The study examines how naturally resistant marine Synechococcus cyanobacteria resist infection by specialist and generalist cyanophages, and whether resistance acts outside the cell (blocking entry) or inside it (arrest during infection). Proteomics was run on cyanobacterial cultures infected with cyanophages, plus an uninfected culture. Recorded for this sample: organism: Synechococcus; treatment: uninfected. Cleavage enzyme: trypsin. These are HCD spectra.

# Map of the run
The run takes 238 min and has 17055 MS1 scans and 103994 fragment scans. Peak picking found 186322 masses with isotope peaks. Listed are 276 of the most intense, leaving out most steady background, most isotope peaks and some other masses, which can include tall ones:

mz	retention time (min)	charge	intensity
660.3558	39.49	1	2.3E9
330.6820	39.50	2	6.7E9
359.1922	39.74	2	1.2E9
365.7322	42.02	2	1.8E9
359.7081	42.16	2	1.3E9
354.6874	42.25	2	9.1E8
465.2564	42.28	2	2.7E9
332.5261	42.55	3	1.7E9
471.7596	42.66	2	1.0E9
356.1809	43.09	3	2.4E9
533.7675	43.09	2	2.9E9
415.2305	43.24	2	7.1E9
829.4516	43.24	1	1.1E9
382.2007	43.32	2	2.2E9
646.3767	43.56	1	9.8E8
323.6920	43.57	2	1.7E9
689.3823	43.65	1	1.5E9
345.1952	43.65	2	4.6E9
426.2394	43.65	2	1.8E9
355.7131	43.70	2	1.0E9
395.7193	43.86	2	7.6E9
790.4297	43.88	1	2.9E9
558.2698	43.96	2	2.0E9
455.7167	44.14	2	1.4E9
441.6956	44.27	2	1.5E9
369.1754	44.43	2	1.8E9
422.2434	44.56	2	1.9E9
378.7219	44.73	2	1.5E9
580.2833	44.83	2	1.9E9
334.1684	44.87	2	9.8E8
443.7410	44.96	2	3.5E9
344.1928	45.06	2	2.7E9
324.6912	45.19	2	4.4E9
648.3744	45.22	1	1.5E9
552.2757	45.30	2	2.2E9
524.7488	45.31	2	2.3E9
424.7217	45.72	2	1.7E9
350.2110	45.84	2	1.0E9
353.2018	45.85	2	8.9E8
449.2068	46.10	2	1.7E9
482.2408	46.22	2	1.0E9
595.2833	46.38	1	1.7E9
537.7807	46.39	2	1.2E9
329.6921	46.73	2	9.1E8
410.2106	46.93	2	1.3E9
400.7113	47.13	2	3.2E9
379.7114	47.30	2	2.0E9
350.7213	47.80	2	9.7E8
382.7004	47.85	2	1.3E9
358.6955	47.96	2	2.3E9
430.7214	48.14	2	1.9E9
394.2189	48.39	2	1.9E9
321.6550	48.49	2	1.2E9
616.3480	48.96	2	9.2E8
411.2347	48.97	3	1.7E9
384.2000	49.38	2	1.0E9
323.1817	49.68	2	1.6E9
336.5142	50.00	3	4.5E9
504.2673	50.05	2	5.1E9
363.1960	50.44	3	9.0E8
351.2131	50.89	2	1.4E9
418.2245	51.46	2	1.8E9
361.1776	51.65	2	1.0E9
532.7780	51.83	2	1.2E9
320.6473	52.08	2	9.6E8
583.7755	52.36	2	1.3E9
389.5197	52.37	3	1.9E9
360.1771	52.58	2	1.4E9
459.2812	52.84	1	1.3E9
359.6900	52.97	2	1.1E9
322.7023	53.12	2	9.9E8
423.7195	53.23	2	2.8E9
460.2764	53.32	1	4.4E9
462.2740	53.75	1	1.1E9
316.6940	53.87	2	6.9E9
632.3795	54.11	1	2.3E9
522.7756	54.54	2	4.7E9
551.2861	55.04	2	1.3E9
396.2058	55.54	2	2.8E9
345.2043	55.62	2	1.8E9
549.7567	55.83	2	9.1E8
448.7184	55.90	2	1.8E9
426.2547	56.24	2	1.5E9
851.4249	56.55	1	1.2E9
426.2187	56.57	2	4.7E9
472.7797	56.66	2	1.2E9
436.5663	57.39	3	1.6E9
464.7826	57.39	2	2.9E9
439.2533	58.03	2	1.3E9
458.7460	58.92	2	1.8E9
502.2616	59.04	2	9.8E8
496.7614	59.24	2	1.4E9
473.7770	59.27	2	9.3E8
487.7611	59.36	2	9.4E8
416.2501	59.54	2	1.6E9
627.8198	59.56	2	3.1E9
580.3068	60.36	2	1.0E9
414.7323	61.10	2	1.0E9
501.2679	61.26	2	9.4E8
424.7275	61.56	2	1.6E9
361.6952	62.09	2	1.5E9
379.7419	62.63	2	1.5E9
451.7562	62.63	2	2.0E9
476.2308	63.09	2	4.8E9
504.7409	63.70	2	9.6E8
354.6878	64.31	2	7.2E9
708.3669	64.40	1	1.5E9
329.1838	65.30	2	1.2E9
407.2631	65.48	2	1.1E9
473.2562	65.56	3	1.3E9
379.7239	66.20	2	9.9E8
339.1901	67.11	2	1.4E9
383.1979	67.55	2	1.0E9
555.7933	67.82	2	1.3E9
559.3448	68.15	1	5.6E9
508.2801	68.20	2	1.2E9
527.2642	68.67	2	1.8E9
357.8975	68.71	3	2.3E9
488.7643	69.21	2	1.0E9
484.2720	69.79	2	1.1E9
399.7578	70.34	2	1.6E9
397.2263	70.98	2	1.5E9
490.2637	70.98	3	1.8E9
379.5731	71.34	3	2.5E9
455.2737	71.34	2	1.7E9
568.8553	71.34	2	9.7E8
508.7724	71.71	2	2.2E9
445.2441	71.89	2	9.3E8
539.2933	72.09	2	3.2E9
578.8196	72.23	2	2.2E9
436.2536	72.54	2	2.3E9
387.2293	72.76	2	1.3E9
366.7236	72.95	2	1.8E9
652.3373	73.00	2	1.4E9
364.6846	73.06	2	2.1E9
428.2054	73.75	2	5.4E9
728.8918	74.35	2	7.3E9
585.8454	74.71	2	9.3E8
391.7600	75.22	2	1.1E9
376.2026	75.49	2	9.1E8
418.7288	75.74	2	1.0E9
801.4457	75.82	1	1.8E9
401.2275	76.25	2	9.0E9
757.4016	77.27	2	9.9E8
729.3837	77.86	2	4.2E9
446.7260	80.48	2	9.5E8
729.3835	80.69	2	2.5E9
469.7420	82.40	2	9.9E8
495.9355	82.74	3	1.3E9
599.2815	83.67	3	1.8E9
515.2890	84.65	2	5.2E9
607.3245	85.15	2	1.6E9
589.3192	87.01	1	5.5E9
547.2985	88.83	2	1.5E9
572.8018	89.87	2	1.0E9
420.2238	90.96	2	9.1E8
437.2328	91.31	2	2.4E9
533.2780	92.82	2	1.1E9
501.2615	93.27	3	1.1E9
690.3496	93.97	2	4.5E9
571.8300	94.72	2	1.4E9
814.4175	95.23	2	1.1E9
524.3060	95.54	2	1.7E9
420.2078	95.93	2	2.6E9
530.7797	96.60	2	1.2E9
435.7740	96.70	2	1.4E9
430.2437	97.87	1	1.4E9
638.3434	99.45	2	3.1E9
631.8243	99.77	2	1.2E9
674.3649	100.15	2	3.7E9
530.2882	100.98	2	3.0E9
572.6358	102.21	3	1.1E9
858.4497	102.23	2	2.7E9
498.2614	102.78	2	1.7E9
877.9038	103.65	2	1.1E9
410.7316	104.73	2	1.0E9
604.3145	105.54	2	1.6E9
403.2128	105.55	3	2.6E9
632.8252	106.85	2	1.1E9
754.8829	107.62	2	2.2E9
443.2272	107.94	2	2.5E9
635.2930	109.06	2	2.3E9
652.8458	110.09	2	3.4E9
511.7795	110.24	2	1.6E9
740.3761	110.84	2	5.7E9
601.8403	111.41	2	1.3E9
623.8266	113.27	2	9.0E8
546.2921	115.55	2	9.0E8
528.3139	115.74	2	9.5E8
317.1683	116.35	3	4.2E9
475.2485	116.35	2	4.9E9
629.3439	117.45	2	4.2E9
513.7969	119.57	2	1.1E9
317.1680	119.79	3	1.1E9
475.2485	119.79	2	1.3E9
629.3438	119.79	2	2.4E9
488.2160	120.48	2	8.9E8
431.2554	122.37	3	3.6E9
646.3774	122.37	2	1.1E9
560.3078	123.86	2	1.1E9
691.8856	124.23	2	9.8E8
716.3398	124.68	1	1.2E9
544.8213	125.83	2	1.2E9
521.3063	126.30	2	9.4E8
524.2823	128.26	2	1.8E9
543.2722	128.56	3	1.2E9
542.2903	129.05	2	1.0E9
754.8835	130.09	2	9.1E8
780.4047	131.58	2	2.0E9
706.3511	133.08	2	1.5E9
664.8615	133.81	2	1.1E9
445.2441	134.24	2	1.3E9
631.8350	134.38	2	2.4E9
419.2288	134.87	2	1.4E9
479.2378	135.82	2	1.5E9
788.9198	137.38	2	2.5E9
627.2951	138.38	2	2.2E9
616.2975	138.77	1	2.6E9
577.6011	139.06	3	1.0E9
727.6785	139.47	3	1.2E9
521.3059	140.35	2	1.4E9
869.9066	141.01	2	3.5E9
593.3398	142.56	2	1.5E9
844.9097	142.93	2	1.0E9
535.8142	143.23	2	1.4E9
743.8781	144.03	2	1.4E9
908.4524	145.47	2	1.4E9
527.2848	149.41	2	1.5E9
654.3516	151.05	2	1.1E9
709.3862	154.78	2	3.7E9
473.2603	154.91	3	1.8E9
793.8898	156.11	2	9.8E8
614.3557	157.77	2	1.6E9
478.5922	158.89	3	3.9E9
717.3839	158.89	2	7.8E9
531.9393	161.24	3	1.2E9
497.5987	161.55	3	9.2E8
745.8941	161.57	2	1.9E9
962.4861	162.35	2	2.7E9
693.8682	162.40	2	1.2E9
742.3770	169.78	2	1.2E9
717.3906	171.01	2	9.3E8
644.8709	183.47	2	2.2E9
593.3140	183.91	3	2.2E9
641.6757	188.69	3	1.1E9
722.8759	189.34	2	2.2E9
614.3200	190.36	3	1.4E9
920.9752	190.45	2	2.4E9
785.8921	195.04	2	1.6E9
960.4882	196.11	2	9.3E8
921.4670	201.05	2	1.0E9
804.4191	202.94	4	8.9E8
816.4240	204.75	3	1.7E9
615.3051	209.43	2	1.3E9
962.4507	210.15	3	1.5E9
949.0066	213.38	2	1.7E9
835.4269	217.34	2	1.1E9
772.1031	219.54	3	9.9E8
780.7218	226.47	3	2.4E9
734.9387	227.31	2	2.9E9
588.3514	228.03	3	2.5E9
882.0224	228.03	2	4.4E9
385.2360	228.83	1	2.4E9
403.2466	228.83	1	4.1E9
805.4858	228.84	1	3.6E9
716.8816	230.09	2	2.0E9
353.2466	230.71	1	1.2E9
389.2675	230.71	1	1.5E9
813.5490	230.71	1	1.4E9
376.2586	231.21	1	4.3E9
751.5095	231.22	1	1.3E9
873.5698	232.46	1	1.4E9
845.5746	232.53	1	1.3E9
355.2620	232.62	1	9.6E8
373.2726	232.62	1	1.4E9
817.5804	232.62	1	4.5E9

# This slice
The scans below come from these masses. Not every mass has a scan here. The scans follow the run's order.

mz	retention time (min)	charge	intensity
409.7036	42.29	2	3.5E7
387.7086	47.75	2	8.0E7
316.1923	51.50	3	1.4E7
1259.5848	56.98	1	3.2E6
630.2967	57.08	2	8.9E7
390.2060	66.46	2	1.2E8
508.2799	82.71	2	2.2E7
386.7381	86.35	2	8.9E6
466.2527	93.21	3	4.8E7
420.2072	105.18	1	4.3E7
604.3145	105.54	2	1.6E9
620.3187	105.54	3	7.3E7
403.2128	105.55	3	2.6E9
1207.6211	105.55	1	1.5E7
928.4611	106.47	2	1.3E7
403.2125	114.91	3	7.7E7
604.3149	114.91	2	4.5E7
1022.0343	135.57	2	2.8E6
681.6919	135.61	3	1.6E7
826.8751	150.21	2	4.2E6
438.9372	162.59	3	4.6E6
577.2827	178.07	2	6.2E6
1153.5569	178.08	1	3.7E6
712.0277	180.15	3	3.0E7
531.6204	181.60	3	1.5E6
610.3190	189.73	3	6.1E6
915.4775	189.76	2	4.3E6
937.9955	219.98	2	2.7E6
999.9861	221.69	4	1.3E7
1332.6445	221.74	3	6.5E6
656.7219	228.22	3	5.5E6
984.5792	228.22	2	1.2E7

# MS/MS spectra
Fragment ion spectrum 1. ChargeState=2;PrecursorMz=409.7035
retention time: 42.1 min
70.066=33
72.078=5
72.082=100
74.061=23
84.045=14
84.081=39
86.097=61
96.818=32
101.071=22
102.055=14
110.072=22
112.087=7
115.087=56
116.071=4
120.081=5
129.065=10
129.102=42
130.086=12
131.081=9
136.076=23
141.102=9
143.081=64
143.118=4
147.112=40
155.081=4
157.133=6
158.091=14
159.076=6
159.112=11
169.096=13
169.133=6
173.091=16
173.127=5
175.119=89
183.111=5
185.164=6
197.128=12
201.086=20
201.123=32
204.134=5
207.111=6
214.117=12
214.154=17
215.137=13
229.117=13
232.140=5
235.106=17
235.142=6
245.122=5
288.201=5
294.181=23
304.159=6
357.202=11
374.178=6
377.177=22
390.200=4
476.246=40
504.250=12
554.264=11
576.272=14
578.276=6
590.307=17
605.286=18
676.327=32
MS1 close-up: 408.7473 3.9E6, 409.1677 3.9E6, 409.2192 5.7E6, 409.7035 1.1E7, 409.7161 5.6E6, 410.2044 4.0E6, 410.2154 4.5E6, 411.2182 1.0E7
Fragment annotation: 175.119 (y1 +R) | 377.177 (y3 +SD) | 476.246 (y4 +V) | 605.286 (y5 +E) | 676.327 (y6 +A) | 143.081 (b2 +AA) | 214.117 (b3 +A) | 158.091 (y1-NH3) | 115.087 (a2) | 72.082 (immonium V) | 84.045 (immonium E-H2O) | 102.055 (immonium E) | 112.087 (immonium R-NH3)
Proposed peptide: AAAEVSDR, 99%

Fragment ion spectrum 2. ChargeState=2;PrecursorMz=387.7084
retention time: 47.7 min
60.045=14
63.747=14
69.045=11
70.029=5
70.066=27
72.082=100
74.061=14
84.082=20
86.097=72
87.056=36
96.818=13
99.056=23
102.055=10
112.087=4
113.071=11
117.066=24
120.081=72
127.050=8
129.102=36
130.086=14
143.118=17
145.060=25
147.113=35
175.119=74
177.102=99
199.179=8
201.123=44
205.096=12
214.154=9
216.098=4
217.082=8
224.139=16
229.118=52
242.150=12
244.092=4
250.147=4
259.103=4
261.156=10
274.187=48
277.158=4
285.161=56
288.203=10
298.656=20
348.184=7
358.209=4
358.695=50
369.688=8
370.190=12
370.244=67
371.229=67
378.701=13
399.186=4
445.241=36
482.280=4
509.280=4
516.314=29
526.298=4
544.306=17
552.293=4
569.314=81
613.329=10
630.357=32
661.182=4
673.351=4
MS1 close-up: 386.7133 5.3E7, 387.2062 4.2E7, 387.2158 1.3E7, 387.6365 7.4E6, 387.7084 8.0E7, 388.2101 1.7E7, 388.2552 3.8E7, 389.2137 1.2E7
Fragment annotation: 175.119 (y1 +R) | 274.187 (y2 +V) | 516.314 (y4 +EL) | 630.357 (y5 +N) | 145.060 (b2 +GS) | 259.103 (b3 +N) | 370.244 (y3-NH3) | 250.147 (y4-NH3 2+) | 613.329 (y5-NH3) | 127.050 (b2-H2O) | 117.066 (a2) | 378.701 (precursor-H2O 2+) | 60.045 (immonium S) | 72.082 (immonium V) | 86.097 (immonium L/I) | 87.056 (immonium N) | 102.055 (immonium E) | 112.087 (immonium R-NH3)
Proposed peptide: GSNELVR, 30%

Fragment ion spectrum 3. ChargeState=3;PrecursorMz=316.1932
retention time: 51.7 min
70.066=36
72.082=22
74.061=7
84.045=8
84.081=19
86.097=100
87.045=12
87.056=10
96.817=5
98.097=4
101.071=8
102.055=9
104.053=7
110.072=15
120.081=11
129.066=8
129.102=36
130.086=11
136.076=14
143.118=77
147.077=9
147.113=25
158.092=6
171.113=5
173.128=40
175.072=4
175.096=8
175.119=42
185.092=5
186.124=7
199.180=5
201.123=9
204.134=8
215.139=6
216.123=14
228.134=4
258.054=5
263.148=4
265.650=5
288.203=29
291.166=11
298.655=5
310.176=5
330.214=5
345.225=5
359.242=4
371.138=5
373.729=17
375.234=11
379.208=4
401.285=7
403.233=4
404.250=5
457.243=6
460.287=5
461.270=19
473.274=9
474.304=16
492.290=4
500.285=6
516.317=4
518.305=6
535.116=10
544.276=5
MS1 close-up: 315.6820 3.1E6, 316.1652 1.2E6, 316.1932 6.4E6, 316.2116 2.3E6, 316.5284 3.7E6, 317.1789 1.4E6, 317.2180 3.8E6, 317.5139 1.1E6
Fragment annotation: 175.119 (y1 +R) | 375.234 (y3 +TV) | 474.304 (y4 +V) | 330.214 (y6 2+ +GK) | 373.729 (y7 2+ +S) | 201.123 (b2 +SL) | 473.274 (b5 +SGK) | 158.092 (y1-NH3) | 228.134 (b5-H2O 2+) | 173.128 (a2) | 72.082 (immonium V) | 74.061 (immonium T) | 84.081 (immonium K-NH3) | 86.097 (immonium L/I)
Proposed peptide: SLSGKVTVR, 99%

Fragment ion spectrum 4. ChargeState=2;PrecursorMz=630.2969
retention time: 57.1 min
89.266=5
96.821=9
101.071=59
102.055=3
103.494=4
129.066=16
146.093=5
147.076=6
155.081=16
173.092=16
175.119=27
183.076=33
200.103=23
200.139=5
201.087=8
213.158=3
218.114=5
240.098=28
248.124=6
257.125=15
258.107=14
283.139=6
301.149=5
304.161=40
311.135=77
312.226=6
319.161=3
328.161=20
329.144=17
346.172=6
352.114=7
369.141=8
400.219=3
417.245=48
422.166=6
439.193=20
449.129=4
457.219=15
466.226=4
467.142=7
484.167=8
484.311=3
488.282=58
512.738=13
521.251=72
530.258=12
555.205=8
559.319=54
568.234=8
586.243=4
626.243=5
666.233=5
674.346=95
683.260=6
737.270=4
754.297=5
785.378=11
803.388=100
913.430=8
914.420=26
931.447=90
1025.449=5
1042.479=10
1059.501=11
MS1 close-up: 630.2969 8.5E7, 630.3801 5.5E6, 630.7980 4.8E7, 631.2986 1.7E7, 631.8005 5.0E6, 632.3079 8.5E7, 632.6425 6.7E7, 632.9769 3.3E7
Fragment annotation: 175.119 (y1 +R) | 304.161 (y2 +E) | 417.245 (y3 +L) | 488.282 (y4 +A) | 559.319 (y5 +A) | 674.346 (y6 +D) | 803.388 (y7 +E) | 931.447 (y8 +Q) | 466.226 (y8 2+) | 1059.501 (y9 +Q) | 530.258 (y9 2+) | 201.087 (b2 +EA) | 329.144 (b3 +Q) | 586.243 (b5 +QE) | 400.219 (y3-NH3) | 785.378 (y7-H2O) | 913.430 (y8-H2O) | 914.420 (y8-NH3) | 457.219 (y8-H2O 2+) | 1042.479 (y9-NH3) | 521.251 (y9-H2O 2+) | 183.076 (b2-H2O) | 311.135 (b3-H2O) | 439.193 (b4-H2O) | 568.234 (b5-H2O) | 683.260 (b6-H2O) | 754.297 (b7-H2O) | 102.055 (a1) | 173.092 (a2) | 301.149 (a3) | 200.103 (AQ internal) | 240.098 (QE-H2O internal) | 257.125 (QQ internal) | 258.107 (QE internal) | 328.161 (AQQ internal) | 101.071 (immonium Q)
Proposed peptide: EAQQEDAALER, 99%

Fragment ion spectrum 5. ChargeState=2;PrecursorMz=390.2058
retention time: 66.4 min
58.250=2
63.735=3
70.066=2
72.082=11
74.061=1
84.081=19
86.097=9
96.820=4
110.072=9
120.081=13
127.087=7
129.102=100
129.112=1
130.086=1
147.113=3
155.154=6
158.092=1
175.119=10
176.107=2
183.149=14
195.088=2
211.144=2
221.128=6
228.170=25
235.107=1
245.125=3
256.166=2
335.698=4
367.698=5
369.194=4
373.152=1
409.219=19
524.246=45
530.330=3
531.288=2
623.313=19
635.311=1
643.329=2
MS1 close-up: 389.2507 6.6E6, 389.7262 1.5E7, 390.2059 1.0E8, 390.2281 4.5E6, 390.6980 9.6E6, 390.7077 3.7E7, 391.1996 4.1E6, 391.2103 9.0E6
Fragment annotation: none
Proposed peptide: unknown

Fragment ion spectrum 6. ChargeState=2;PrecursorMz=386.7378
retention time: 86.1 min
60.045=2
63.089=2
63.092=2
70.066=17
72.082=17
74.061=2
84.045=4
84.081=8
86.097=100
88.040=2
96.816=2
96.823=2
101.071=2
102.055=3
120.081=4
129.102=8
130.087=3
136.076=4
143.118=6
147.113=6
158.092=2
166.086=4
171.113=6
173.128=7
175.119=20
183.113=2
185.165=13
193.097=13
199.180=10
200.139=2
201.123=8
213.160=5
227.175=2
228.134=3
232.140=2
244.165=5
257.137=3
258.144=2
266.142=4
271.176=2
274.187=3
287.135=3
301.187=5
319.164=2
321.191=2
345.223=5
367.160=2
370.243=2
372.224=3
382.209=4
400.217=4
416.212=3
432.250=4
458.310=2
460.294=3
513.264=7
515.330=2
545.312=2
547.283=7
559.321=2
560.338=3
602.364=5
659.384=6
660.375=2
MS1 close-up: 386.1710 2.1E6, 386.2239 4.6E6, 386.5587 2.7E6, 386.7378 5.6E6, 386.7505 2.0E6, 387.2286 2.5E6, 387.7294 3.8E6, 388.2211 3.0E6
Fragment annotation: 175.119 (y1 +R) | 232.140 (y2 +G) | 345.223 (y3 +L) | 458.310 (y4 +L) | 515.330 (y5 +G) | 602.364 (y6 +S) | 659.384 (y7 +G) | 171.113 (b2 +LG) | 258.144 (b3 +S) | 158.092 (y1-NH3) | 321.191 (y7-H2O 2+) | 143.118 (a2) | 199.180 (LL-CO internal) | 227.175 (LL internal) | 60.045 (immonium S) | 86.097 (immonium L/I)
Proposed peptide: LGSGLLGR, 99%

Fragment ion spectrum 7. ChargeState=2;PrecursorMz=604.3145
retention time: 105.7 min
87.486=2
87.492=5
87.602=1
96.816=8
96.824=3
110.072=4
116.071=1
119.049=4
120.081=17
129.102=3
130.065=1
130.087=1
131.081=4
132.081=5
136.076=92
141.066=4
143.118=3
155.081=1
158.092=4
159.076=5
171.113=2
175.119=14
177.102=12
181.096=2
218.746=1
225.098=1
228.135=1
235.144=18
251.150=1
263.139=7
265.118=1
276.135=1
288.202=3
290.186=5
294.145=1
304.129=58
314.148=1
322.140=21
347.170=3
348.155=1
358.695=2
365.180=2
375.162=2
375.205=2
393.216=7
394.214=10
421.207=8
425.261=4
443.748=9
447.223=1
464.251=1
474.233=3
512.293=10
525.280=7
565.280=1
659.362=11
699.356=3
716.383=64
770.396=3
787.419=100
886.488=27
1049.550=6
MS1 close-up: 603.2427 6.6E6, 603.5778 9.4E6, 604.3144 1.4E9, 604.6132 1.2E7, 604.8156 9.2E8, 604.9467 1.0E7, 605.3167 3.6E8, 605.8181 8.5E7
Fragment annotation: 175.119 (y1 +R) | 288.202 (y2 +L) | 425.261 (y3 +H) | 512.293 (y4 +S) | 659.362 (y5 +F) | 716.383 (y6 +G) | 358.695 (y6 2+) | 787.419 (y7 +A) | 394.214 (y7 2+) | 886.488 (y8 +V) | 443.748 (y8 2+) | 1049.550 (y9 +Y) | 525.280 (y9 2+) | 159.076 (b2 +GT) | 322.140 (b3 +Y) | 421.207 (b4 +V) | 158.092 (y1-NH3) | 699.356 (y6-NH3) | 770.396 (y7-NH3) | 141.066 (b2-H2O) | 304.129 (b3-H2O) | 474.233 (b5-H2O) | 131.081 (a2) | 294.145 (a3) | 393.216 (a4) | 143.118 (VA-CO internal) | 171.113 (VA internal) | 225.098 (SH internal) | 228.135 (VAG internal) | 235.144 (YV-CO internal) | 251.150 (HL internal) | 263.139 (YV internal) | 265.118 (TY internal) | 276.135 (AGF internal) | 375.205 (VAGF internal) | 110.072 (immonium H) | 120.081 (immonium F) | 136.076 (immonium Y)
Proposed peptide: GTYVAGFSHLR, 99%

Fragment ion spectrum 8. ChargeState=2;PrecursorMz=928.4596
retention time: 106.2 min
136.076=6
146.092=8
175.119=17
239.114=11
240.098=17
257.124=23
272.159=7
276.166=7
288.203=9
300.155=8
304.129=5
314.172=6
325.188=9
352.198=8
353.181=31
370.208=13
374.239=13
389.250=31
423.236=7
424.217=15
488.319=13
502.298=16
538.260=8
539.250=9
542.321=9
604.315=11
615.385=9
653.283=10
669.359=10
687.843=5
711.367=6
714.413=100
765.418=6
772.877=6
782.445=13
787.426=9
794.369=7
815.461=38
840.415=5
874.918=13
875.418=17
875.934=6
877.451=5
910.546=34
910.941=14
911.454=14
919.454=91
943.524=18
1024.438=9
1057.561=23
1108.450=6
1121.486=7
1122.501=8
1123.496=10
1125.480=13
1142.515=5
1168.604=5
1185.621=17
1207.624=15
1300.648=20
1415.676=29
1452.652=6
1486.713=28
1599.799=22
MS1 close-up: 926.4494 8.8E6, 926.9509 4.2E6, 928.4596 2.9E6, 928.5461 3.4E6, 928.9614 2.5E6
Fragment annotation: 175.119 (y1 +R) | 288.203 (y2 +L) | 389.250 (y3 +T) | 488.319 (y4 +V) | 714.413 (y6 +PE) | 815.461 (y7 +T) | 943.524 (y8 +Q) | 1057.561 (y9 +N) | 1185.621 (y10 +Q) | 1300.648 (y11 +D) | 1415.676 (y12 +D) | 1486.713 (y13 +A) | 1599.799 (y14 +L) | 257.124 (b2 +QQ) | 370.208 (b3 +L) | 1142.515 (b10) | 1168.604 (y10-NH3) | 239.114 (b2-H2O) | 240.098 (b2-NH3) | 352.198 (b3-H2O) | 353.181 (b3-NH3) | 423.236 (b4-H2O) | 424.217 (b4-NH3) | 538.260 (b5-H2O) | 539.250 (b5-NH3) | 653.283 (b6-H2O) | 1024.438 (b9-NH3) | 1125.480 (b10-NH3) | 919.454 (precursor-H2O 2+) | 300.155 (LAD internal)
Proposed peptide: QQLADDQNQTPEVTLR, 99%

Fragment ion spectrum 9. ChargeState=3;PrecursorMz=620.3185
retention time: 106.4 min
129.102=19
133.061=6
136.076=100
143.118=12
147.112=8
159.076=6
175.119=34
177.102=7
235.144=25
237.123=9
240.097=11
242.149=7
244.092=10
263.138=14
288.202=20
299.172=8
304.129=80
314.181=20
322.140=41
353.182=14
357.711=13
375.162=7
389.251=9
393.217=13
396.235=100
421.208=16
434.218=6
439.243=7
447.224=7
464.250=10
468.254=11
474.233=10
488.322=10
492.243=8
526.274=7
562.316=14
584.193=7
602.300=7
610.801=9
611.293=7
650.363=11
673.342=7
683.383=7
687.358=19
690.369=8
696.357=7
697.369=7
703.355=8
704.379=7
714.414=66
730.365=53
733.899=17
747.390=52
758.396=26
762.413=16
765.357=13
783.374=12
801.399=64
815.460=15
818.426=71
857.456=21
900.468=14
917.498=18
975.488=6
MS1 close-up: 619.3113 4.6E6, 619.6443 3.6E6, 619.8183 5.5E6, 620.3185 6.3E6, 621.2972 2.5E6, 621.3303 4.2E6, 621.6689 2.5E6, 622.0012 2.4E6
Fragment annotation: 175.119 (y1 +R) | 288.202 (y2 +L) | 389.251 (y3 +T) | 488.322 (y4 +V) | 714.414 (y6 +PE) | 357.711 (y6 2+) | 815.460 (y7 +T) | 240.097 (b2-NH3) | 353.182 (b3-NH3)
Proposed peptide: QQLADDQNQTPEVTLR picked at isotope +3, 80%

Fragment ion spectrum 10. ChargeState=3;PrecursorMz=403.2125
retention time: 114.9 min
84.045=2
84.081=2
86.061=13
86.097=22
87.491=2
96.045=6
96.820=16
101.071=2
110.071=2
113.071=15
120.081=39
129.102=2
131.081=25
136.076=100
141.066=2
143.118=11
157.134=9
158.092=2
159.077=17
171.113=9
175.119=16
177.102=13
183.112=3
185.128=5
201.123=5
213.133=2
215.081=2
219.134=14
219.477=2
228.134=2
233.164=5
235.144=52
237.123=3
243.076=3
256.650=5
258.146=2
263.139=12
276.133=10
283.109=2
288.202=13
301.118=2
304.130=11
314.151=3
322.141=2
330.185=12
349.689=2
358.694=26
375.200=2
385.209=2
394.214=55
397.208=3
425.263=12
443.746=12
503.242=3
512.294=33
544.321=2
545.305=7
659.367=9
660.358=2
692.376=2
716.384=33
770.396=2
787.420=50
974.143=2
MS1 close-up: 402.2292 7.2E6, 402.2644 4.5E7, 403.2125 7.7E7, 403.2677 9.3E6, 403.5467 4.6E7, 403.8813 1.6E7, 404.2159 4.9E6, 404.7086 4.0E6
Same neutral mass as scan 7, at another charge, but 9 min later. Recurring here: scan 7's y3, y4, y5, y6, y6 2+, y7, y7 2+ and y8 2+.
Fragment annotation: 175.119 (y1 +R) | 288.202 (y2 +L) | 425.263 (y3 +H) | 213.133 (y3 2+) | 512.294 (y4 +S) | 256.650 (y4 2+) | 659.367 (y5 +F) | 330.185 (y5 2+) | 716.384 (y6 +G) | 358.694 (y6 2+) | 787.420 (y7 +A) | 394.214 (y7 2+) | 443.746 (y8 2+ +V) | 159.077 (b2 +GT) | 322.141 (b3 +Y) | 158.092 (y1-NH3) | 349.689 (y6-H2O 2+) | 770.396 (y7-NH3) | 385.209 (y7-H2O 2+) | 141.066 (b2-H2O) | 304.130 (b3-H2O) | 131.081 (a2) | 397.208 (precursor-H2O 3+) | 143.118 (VA-CO internal) | 171.113 (VA internal) | 228.134 (VAG internal) | 235.144 (YV-CO internal) | 263.139 (YV internal) | 276.133 (AGF internal) | 375.200 (VAGF internal) | 86.097 (immonium L/I) | 110.071 (immonium H) | 120.081 (immonium F) | 136.076 (immonium Y)
Proposed peptide: GTYVAGFSHLR, 99%

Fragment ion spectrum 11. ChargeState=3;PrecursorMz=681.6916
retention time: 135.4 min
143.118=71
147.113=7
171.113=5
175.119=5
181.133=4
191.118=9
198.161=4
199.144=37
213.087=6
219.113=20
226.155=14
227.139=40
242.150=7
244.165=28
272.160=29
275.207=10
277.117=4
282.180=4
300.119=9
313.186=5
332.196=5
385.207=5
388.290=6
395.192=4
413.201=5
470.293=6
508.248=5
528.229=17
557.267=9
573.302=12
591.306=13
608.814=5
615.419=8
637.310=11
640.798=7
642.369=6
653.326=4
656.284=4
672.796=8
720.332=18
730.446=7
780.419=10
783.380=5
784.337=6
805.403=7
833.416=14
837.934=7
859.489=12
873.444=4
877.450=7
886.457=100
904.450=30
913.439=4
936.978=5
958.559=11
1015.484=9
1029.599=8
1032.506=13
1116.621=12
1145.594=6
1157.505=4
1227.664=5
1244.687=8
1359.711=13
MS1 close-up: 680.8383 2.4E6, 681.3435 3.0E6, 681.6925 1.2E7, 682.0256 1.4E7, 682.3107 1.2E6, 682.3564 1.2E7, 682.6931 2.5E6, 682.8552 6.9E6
Fragment annotation: 147.113 (y1 +K) | 275.207 (y2 +K) | 388.290 (y3 +I) | 615.419 (y5 +QV) | 730.446 (y6 +D) | 859.489 (y7 +E) | 958.559 (y8 +V) | 1029.599 (y9 +A) | 1116.621 (y10 +S) | 1244.687 (y11 +Q) | 1359.711 (y12 +D) | 780.419 (y14 2+ +SI) | 837.934 (y15 2+ +D) | 886.457 (y16 2+ +P) | 591.306 (y16 3+) | 936.978 (y17 2+ +T) | 171.113 (b1 +[Carbamidomethyl]-L) | 272.160 (b2 +T) | 1227.664 (y11-NH3) | 877.450 (y16-H2O 2+) | 143.118 (a1) | 244.165 (a2) | 213.087 (PD internal) | 300.119 (PDS internal) | 413.201 (PDSI internal) | 528.229 (PDSID internal) | 656.284 (PDSIDQ internal)
Proposed peptide: [Carbamidomethyl]-LTPDSIDQSAVEDQVIKK, 85%

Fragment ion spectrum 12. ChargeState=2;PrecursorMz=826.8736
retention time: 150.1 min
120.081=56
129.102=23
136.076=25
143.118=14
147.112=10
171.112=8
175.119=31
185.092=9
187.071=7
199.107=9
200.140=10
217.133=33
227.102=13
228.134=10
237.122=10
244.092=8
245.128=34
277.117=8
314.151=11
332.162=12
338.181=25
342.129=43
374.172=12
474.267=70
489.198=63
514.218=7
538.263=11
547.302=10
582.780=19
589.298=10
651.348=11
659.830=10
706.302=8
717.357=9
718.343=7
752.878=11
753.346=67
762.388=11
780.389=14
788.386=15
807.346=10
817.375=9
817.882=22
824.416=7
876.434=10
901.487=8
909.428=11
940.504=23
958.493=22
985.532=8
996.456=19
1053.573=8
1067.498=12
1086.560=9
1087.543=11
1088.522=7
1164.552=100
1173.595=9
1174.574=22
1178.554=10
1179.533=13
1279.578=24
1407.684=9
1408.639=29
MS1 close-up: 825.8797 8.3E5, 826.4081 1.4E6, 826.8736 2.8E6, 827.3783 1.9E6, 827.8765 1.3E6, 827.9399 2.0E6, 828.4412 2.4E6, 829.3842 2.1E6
Fragment annotation: 175.119 (y1 +R) | 338.181 (y2 +Y) | 538.263 (y4 +AE) | 651.348 (y5 +L) | 780.389 (y6 +E) | 909.428 (y7 +E) | 996.456 (y8 +S) | 1067.498 (y9 +A) | 1164.552 (y10 +P) | 582.780 (y10 2+) | 1279.578 (y11 +D) | 753.346 (y13 2+ +PE) | 245.128 (b2 +FP) | 374.172 (b3 +E) | 489.198 (b4 +D) | 217.133 (a2) | 199.107 (PE-CO internal) | 227.102 (PE internal) | 342.129 (PED internal) | 120.081 (immonium F) | 136.076 (immonium Y)
Proposed peptide: FPEDPASEELAEYR, 99%

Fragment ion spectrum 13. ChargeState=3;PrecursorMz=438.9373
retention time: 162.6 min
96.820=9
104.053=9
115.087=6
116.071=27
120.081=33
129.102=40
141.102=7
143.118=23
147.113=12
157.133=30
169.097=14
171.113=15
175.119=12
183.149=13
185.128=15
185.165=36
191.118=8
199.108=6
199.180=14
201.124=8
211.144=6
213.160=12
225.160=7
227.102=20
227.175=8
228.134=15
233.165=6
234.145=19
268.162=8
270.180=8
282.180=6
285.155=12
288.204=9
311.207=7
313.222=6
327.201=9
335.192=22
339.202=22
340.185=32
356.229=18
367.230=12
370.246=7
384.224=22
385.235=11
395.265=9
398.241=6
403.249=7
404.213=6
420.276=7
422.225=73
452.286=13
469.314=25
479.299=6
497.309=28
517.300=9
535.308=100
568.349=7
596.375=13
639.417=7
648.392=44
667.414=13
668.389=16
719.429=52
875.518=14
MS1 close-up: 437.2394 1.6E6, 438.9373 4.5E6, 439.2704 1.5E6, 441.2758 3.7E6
Fragment annotation: 147.113 (y1 +K) | 234.145 (y2 +S) | 335.192 (y3 +T) | 422.225 (y4 +S) | 535.308 (y5 +I) | 648.392 (y6 +I) | 719.429 (y7 +A) | 875.518 (y9 +GV) | 213.160 (b2 +VL) | 270.180 (b3 +G) | 327.201 (b4 +G) | 497.309 (b6 +LG) | 596.375 (b7 +V) | 667.414 (b8 +A) | 129.102 (y1-H2O) | 404.213 (y4-H2O) | 517.300 (y5-H2O) | 479.299 (b6-H2O) | 185.165 (a2) | 469.314 (a6) | 639.417 (a8) | 143.118 (LG-CO internal) | 157.133 (AI-CO internal) | 171.113 (LG internal) | 185.128 (AI internal) | 199.180 (II-CO internal) | 201.124 (IS internal) | 227.175 (II internal) | 228.134 (LGG internal) | 285.155 (GGLG internal)
Proposed peptide: VLGGLGVAIISTSK, 99%

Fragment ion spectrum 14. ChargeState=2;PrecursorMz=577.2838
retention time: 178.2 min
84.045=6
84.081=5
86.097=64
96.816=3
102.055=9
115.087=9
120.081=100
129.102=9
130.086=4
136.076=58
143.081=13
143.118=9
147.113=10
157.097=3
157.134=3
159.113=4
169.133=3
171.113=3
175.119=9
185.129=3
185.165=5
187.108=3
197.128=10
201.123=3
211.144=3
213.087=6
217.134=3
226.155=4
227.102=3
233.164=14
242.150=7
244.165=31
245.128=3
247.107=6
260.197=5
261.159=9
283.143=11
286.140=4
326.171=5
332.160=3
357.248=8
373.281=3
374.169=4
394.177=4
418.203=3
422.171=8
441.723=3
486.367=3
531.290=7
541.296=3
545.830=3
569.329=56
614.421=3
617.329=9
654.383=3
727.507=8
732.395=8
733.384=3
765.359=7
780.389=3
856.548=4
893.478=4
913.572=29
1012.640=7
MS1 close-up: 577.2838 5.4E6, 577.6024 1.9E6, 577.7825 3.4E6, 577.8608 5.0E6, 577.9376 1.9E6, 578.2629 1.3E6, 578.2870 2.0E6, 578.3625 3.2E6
Fragment annotation: 147.113 (y1 +K) | 244.165 (y2 +P) | 357.248 (y3 +L) | 569.329 (y5 +PD) | 732.395 (y6 +Y) | 422.171 (b3 +[Gln->pyro-Glu]-QYF) | 129.102 (y1-H2O) | 130.086 (y1-NH3) | 226.155 (y2-H2O) | 84.045 (a1) | 247.107 (a2) | 394.177 (a3) | 211.144 (LP internal) | 213.087 (PD internal) | 326.171 (PDL internal) | 84.081 (immonium K-NH3) | 86.097 (immonium L/I) | 120.081 (immonium F) | 136.076 (immonium Y)
Proposed peptide: [Gln->pyro-Glu]-QYFYPDLPK, 98%

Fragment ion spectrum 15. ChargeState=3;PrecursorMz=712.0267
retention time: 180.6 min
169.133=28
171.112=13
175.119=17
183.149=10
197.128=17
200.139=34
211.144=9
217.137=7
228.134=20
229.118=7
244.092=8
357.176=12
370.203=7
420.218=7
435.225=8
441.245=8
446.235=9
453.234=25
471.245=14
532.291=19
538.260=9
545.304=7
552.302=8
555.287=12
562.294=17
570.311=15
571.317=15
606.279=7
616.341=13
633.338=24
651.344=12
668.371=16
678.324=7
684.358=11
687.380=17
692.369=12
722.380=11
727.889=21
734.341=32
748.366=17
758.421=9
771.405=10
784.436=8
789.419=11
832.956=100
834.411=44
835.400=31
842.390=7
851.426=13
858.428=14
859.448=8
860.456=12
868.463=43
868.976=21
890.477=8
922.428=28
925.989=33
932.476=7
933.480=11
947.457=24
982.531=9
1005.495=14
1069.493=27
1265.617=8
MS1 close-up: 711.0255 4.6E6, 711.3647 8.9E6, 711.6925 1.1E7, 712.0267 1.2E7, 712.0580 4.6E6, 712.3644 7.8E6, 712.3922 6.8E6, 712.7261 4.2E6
Fragment annotation: 175.119 (y1 +R) | 446.235 (y4 +AAE) | 545.304 (y5 +V) | 616.341 (y6 +A) | 687.380 (y7 +A) | 758.421 (y8 +A) | 217.137 (a2)
Proposed peptide: LMPTLSSLDEAN[Deamidated]TAAAVAAER picked at isotope +2, 70% / LMPTLSSLDEANTAAAVAAER picked at isotope +3, 20%

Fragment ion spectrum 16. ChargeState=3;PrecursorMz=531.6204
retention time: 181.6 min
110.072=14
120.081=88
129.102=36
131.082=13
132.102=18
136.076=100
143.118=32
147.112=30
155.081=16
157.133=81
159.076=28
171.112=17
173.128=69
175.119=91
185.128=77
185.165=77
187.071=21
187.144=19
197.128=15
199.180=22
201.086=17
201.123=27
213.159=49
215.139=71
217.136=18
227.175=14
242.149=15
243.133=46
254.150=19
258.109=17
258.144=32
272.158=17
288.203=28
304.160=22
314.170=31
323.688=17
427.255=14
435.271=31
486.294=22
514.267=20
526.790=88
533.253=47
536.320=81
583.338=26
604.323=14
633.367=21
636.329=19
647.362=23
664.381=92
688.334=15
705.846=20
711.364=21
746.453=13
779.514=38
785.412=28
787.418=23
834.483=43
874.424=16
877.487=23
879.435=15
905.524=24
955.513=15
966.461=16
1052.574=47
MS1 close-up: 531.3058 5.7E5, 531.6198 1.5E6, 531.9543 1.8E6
Fragment annotation: 175.119 (y1 +R) | 288.203 (y2 +I) | 435.271 (y3 +F) | 536.320 (y4 +T) | 664.381 (y5 +Q) | 834.483 (y7 +GL) | 905.524 (y8 +A) | 213.159 (b2 +VL) | 688.334 (b7) | 323.688 (y5-H2O 2+) | 185.165 (a2) | 242.149 (AGL internal) | 258.109 (AGE internal) | 120.081 (immonium F)
Proposed peptide: VLMSAGEAGLQTFIR, 99%
Likely co-fragmented peptide: LEAILPGLSEAITHK (3+), giving 147.112 (y1) | 243.133 (b2) | 314.170 (b3) | 427.255 (b4) | 785.412 (y7) | 1052.574 (y10)

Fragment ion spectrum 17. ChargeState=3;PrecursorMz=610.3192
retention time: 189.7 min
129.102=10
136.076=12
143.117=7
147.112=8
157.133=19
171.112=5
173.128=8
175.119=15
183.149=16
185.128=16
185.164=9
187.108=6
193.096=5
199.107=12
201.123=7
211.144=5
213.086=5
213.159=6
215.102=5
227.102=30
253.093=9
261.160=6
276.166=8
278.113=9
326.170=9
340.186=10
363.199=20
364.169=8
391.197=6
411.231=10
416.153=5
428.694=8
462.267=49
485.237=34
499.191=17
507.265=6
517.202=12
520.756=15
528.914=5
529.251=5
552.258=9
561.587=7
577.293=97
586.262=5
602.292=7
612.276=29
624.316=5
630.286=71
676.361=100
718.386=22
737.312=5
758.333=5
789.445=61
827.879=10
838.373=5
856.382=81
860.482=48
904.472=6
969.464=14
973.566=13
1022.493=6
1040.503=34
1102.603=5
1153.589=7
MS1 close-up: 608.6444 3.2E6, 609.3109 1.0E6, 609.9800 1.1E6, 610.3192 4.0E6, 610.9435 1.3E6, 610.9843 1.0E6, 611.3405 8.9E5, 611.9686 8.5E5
Fragment annotation: 175.119 (y1 +R) | 276.166 (y2 +T) | 363.199 (y3 +S) | 462.267 (y4 +V) | 577.293 (y5 +D) | 676.361 (y6 +V) | 789.445 (y7 +L) | 860.482 (y8 +A) | 973.566 (y9 +L) | 1102.603 (y10 +E) | 253.093 (b2 +HD) | 416.153 (b3 +Y) | 517.202 (b4 +T) | 630.286 (b5 +I) | 856.382 (b7 +PE) | 428.694 (b7 2+) | 969.464 (b8 +L) | 485.237 (b8 2+) | 1040.503 (b9 +A) | 520.756 (b9 2+) | 1153.589 (b10 +L) | 499.191 (b4-H2O) | 612.276 (b5-H2O) | 838.373 (b7-H2O) | 1022.493 (b9-H2O) | 602.292 (a5) | 157.133 (LA-CO internal) | 183.149 (IP-CO internal) | 185.128 (LA internal) | 185.164 (LV-CO internal) | 187.108 (VS internal) | 199.107 (PE-CO internal) | 211.144 (IP internal) | 213.159 (LV internal) | 215.102 (VD internal) | 227.102 (PE internal) | 340.186 (IPE internal) | 136.076 (immonium Y)
Proposed peptide: HDYTIPELALVDVSTR, 99%

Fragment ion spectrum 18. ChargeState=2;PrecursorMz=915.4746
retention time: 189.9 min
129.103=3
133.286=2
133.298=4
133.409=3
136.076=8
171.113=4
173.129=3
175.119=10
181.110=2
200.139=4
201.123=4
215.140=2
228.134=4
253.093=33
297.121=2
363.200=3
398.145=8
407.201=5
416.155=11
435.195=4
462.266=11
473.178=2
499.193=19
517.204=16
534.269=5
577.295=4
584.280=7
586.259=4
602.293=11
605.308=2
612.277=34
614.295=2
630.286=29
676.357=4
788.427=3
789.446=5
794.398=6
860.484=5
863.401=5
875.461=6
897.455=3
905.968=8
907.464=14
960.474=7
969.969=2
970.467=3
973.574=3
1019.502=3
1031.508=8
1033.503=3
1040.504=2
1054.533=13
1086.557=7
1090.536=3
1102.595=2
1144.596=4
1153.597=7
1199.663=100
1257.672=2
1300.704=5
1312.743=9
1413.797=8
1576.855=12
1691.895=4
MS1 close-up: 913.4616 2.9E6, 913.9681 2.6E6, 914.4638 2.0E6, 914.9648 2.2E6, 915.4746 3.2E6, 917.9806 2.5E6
Fragment annotation: 175.119 (y1 +R) | 363.200 (y3 +ST) | 462.266 (y4 +V) | 577.295 (y5 +D) | 676.357 (y6 +V) | 789.446 (y7 +L) | 860.484 (y8 +A) | 973.574 (y9 +L) | 1199.663 (y11 +PE) | 1312.743 (y12 +I) | 1413.797 (y13 +T) | 1576.855 (y14 +Y) | 1691.895 (y15 +D) | 253.093 (b2 +HD) | 416.155 (b3 +Y) | 517.204 (b4 +T) | 630.286 (b5 +I) | 1040.504 (b9) | 1153.597 (b10 +L) | 398.145 (b3-H2O) | 499.193 (b4-H2O) | 612.277 (b5-H2O) | 602.293 (a5) | 905.968 (precursor-H2O 2+) | 215.140 (TI internal) | 136.076 (immonium Y)
Proposed peptide: HDYTIPELALVDVSTR picked at isotope +1, 99%

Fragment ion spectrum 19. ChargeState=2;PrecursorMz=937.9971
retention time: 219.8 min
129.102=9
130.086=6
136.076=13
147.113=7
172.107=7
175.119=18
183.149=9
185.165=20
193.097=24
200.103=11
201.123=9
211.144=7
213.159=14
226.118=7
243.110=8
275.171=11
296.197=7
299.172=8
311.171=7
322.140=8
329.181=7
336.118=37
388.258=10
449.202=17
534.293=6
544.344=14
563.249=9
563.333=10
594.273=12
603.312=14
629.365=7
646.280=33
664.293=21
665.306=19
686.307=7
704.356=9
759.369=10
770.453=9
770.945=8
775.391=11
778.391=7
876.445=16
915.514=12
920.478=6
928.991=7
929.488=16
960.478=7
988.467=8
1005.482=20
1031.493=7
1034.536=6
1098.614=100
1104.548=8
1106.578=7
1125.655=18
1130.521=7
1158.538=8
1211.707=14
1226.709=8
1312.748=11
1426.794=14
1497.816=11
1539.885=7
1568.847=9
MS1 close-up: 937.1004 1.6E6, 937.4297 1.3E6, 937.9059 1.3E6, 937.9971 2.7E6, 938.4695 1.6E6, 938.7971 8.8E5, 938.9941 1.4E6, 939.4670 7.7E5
Fragment annotation: 175.119 (y1 +R) | 1098.614 (y9) | 1211.707 (y10 +L) | 1312.748 (y11 +T) | 1426.794 (y12 +N) | 1539.885 (y13 +L) | 770.453 (y13 2+) | 336.118 (b2 +[Carbamidomethyl]-YD) | 449.202 (b3 +L) | 563.249 (b4 +N) | 664.293 (b5 +T) | 646.280 (b5-H2O) | 759.369 (b6-H2O) | 193.097 (a1) | 928.991 (precursor-H2O 2+) | 929.488 (precursor-NH3 2+) | 183.149 (LP-CO internal) | 185.165 (LV-CO internal) | 211.144 (LP internal) | 213.159 (LV internal) | 311.171 (LNT-H2O internal) | 329.181 (LNT internal) | 136.076 (immonium Y)
Proposed peptide: [Carbamidomethyl]-YDLNTLPDELKELVR, 25% / YD[Carbamidomethyl]LNTLPDELKELVR, 10%

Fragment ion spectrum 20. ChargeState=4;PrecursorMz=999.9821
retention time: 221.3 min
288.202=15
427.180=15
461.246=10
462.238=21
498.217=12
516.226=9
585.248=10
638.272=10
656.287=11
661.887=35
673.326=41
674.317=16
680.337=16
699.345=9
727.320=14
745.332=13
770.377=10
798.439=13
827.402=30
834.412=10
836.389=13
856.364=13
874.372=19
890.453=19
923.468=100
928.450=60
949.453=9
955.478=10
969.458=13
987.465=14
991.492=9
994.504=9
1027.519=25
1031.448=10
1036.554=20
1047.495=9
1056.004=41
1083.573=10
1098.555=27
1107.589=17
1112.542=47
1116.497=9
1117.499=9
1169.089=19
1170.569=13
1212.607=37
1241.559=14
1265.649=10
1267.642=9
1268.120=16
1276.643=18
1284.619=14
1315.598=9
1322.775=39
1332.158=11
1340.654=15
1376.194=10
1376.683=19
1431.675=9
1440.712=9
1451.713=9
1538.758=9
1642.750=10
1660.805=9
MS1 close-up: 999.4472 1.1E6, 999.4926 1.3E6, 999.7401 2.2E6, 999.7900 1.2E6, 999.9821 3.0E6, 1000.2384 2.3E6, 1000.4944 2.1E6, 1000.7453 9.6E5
Fragment annotation: 288.202 (y2 +LR) | 923.468 (y8) | 462.238 (y8 2+) | 1036.554 (y9 +L) | 1107.589 (y10 +A) | 1265.649 (y12 +SA) | 1451.713 (y14 +GE) | 1538.758 (y15 +S) | 890.453 (y17 2+ +LQ) | 1056.004 (y20 2+ +DSE) | 1112.542 (y21 2+ +L) | 1169.089 (y22 2+ +L) | 1212.607 (y23 2+ +S) | 1276.643 (y24 2+ +Q) | 1340.654 (y25 2+ +Q) | 1376.194 (y26 2+ +A) | 516.226 (b5) | 745.332 (b8 +SAA) | 874.372 (b9 +E) | 987.465 (b10 +L) | 1116.497 (b11 +E) | 1315.598 (b13 +QA) | 1376.683 (y13-H2O) | 1047.495 (y20-NH3 2+) | 1267.642 (y24-H2O 2+) | 1268.120 (y24-NH3 2+) | 1332.158 (y25-NH3 2+) | 1431.675 (y27-NH3 2+) | 427.180 (b4-H2O) | 498.217 (b5-H2O) | 585.248 (b6-H2O) | 656.287 (b7-H2O) | 727.320 (b8-H2O) | 856.364 (b9-H2O) | 969.458 (b10-H2O) | 1117.499 (b11 13C)
Proposed peptide: ESLDASAAELEQAQQSLLDSELQSGESAALPTGQDHLR picked at isotope +2, 90%

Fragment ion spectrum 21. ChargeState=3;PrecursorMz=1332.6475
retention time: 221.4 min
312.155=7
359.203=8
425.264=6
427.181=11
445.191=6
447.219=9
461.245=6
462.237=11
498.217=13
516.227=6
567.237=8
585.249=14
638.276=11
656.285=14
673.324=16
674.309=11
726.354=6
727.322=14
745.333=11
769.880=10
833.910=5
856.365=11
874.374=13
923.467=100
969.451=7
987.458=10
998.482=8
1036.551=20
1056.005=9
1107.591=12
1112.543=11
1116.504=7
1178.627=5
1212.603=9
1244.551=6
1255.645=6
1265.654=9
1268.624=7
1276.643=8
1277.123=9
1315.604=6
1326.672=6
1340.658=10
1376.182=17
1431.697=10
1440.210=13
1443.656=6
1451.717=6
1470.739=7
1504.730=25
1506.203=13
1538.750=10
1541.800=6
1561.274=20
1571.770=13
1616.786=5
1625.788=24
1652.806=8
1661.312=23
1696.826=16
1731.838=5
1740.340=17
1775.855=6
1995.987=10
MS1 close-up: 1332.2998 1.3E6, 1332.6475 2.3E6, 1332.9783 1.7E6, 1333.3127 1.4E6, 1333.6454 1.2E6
Fragment annotation: 425.264 (y3 +HLR) | 923.467 (y8) | 462.237 (y8 2+) | 1036.551 (y9 +L) | 1107.591 (y10 +A) | 1178.627 (y11 +A) | 1265.654 (y12 +S) | 1451.717 (y14 +GE) | 726.354 (y14 2+) | 1538.750 (y15 +S) | 769.880 (y15 2+) | 833.910 (y16 2+ +Q) | 1995.987 (y19 +SEL) | 998.482 (y19 2+) | 1056.005 (y20 2+ +D) | 1112.543 (y21 2+ +L) | 1212.603 (y23 2+ +SL) | 1276.643 (y24 2+ +Q) | 1340.658 (y25 2+ +Q) | 1376.182 (y26 2+ +A) | 1440.210 (y27 2+ +Q) | 1504.730 (y28 2+ +E) | 1561.274 (y29 2+ +L) | 1625.788 (y30 2+ +E) | 1661.312 (y31 2+ +A) | 1696.826 (y32 2+ +A) | 1740.340 (y33 2+ +S) | 1775.855 (y34 2+ +A) | 445.191 (b4) | 516.227 (b5 +A) | 745.333 (b8 +SAA) | 874.374 (b9 +E) | 987.458 (b10 +L) | 1116.504 (b11 +E) | 1244.551 (b12 +Q) | 1315.604 (b13 +A) | 1443.656 (b14 +Q) | 1431.697 (y27-NH3 2+) | 1616.786 (y30-H2O 2+) | 1652.806 (y31-NH3 2+) | 1731.838 (y33-NH3 2+) | 312.155 (b3-H2O) | 427.181 (b4-H2O) | 498.217 (b5-H2O) | 585.249 (b6-H2O) | 656.285 (b7-H2O) | 727.322 (b8-H2O) | 856.365 (b9-H2O) | 969.451 (b10-H2O)
Proposed peptide: ESLDASAAELEQAQQSLLDSELQSGESAALPTGQDHLR picked at isotope +1, 99%

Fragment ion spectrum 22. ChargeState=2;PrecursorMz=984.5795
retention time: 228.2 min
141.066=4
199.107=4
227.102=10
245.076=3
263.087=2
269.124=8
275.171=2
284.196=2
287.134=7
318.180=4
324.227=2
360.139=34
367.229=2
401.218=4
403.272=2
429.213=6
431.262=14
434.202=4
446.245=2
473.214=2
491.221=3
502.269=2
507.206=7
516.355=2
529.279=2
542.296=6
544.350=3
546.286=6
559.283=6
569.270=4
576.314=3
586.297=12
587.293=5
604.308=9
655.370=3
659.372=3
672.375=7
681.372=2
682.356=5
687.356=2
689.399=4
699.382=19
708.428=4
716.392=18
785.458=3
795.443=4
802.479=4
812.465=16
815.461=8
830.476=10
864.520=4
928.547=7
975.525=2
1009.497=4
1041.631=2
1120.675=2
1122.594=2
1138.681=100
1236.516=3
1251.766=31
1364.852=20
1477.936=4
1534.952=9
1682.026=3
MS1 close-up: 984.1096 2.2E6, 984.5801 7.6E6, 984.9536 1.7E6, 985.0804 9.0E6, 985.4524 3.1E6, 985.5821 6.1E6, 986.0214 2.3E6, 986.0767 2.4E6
Fragment annotation: 275.171 (y2 +QK) | 431.262 (y4 +GV) | 546.286 (y5 +D) | 659.372 (y6 +L) | 716.392 (y7 +G) | 815.461 (y8 +V) | 928.547 (y9 +L) | 1041.631 (y10 +I) | 1138.681 (y11 +P) | 1251.766 (y12 +L) | 1364.852 (y13 +L) | 1477.936 (y14 +L) | 1534.952 (y15 +G) | 1682.026 (y16 +F) | 287.134 (b3 +GTQ) | 434.202 (b4 +F) | 491.221 (b5 +G) | 604.308 (b6 +L) | 830.476 (b8 +LL) | 1120.675 (y11-H2O) | 141.066 (b2-H2O) | 269.124 (b3-H2O) | 473.214 (b5-H2O) | 586.297 (b6-H2O) | 699.382 (b7-H2O) | 812.465 (b8-H2O) | 576.314 (a6) | 802.479 (a8) | 284.196 (GLL internal) | 318.180 (FGL internal) | 324.227 (LLP internal)
Proposed peptide: GTQFGLLLPILVGLDGVQK, 99%

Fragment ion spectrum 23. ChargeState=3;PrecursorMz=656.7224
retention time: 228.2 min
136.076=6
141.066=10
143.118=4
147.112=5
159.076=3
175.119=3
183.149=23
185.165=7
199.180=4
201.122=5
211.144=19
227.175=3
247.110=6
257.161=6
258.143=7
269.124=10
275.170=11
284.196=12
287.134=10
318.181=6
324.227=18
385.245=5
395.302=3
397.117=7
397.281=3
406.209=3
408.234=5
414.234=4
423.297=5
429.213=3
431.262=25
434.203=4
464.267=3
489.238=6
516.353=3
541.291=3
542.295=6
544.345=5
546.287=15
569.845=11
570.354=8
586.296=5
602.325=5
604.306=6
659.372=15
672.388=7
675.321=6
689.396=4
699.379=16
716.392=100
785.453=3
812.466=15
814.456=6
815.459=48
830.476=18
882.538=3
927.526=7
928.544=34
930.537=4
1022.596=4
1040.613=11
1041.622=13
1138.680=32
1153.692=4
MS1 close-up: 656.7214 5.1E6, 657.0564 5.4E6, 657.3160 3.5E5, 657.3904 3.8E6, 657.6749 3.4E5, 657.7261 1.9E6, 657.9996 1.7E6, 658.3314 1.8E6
The same neutral mass as scan 22, in a different charge state and at about the same time. Shared peaks include that scan's y4, y5, y6, y7, y8, y9, y10 and y11.
Fragment annotation: 147.112 (y1 +K) | 275.170 (y2 +Q) | 431.262 (y4 +GV) | 546.287 (y5 +D) | 659.372 (y6 +L) | 716.392 (y7 +G) | 815.459 (y8 +V) | 408.234 (y8 2+) | 928.544 (y9 +L) | 1041.622 (y10 +I) | 1138.680 (y11 +P) | 569.845 (y11 2+) | 159.076 (b2 +GT) | 287.134 (b3 +Q) | 434.203 (b4 +F) | 604.306 (b6 +GL) | 830.476 (b8 +LL) | 927.526 (b9 +P) | 1040.613 (b10 +I) | 1153.692 (b11 +L) | 257.161 (y2-H2O) | 258.143 (y2-NH3) | 414.234 (y4-NH3) | 141.066 (b2-H2O) | 269.124 (b3-H2O) | 586.296 (b6-H2O) | 699.379 (b7-H2O) | 812.466 (b8-H2O) | 1022.596 (b10-H2O) | 406.209 (a4) | 183.149 (LP-CO internal) | 199.180 (LL-CO internal) | 211.144 (LP internal) | 227.175 (LL internal) | 284.196 (GLL internal) | 318.181 (FGL internal) | 324.227 (LLP internal) | 397.281 (GLLL internal) | 423.297 (PILV internal)
Proposed peptide: GTQFGLLLPILVGLDGVQK, 99%

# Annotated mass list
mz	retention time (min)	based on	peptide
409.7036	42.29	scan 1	AAAEVSDR
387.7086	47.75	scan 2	GSNELVR (only a guess)
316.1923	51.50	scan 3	SLSGKVTVR
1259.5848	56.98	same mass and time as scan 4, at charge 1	EAQQEDAALER
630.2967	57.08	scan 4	EAQQEDAALER
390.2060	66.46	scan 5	unlabelled
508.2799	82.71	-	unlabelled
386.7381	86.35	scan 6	LGSGLLGR
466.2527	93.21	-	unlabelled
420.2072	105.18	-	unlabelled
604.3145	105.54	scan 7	GTYVAGFSHLR
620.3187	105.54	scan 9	QQLADDQNQTPEVTLR picked at isotope +3 (uncertain)
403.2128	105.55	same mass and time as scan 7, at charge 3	GTYVAGFSHLR
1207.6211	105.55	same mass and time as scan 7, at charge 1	GTYVAGFSHLR
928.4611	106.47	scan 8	QQLADDQNQTPEVTLR
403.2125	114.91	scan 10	GTYVAGFSHLR
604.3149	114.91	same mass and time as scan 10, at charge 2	GTYVAGFSHLR
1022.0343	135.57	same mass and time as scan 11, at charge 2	[Carbamidomethyl]-LTPDSIDQSAVEDQVIKK
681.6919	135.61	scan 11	[Carbamidomethyl]-LTPDSIDQSAVEDQVIKK
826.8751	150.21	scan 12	FPEDPASEELAEYR
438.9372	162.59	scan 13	VLGGLGVAIISTSK
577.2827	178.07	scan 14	[Gln->pyro-Glu]-QYFYPDLPK
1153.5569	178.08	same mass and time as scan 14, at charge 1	[Gln->pyro-Glu]-QYFYPDLPK
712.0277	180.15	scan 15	LMPTLSSLDEAN[Deamidated]TAAAVAAER picked at isotope +2 (uncertain)
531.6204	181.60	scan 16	VLMSAGEAGLQTFIR
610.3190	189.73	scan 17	HDYTIPELALVDVSTR
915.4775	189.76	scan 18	HDYTIPELALVDVSTR picked at isotope +1
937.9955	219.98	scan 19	[Carbamidomethyl]-YDLNTLPDELKELVR (only a guess)
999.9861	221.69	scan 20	ESLDASAAELEQAQQSLLDSELQSGESAALPTGQDHLR picked at isotope +2
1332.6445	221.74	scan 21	ESLDASAAELEQAQQSLLDSELQSGESAALPTGQDHLR picked at isotope +1
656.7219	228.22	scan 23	GTQFGLLLPILVGLDGVQK
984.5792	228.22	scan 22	GTQFGLLLPILVGLDGVQK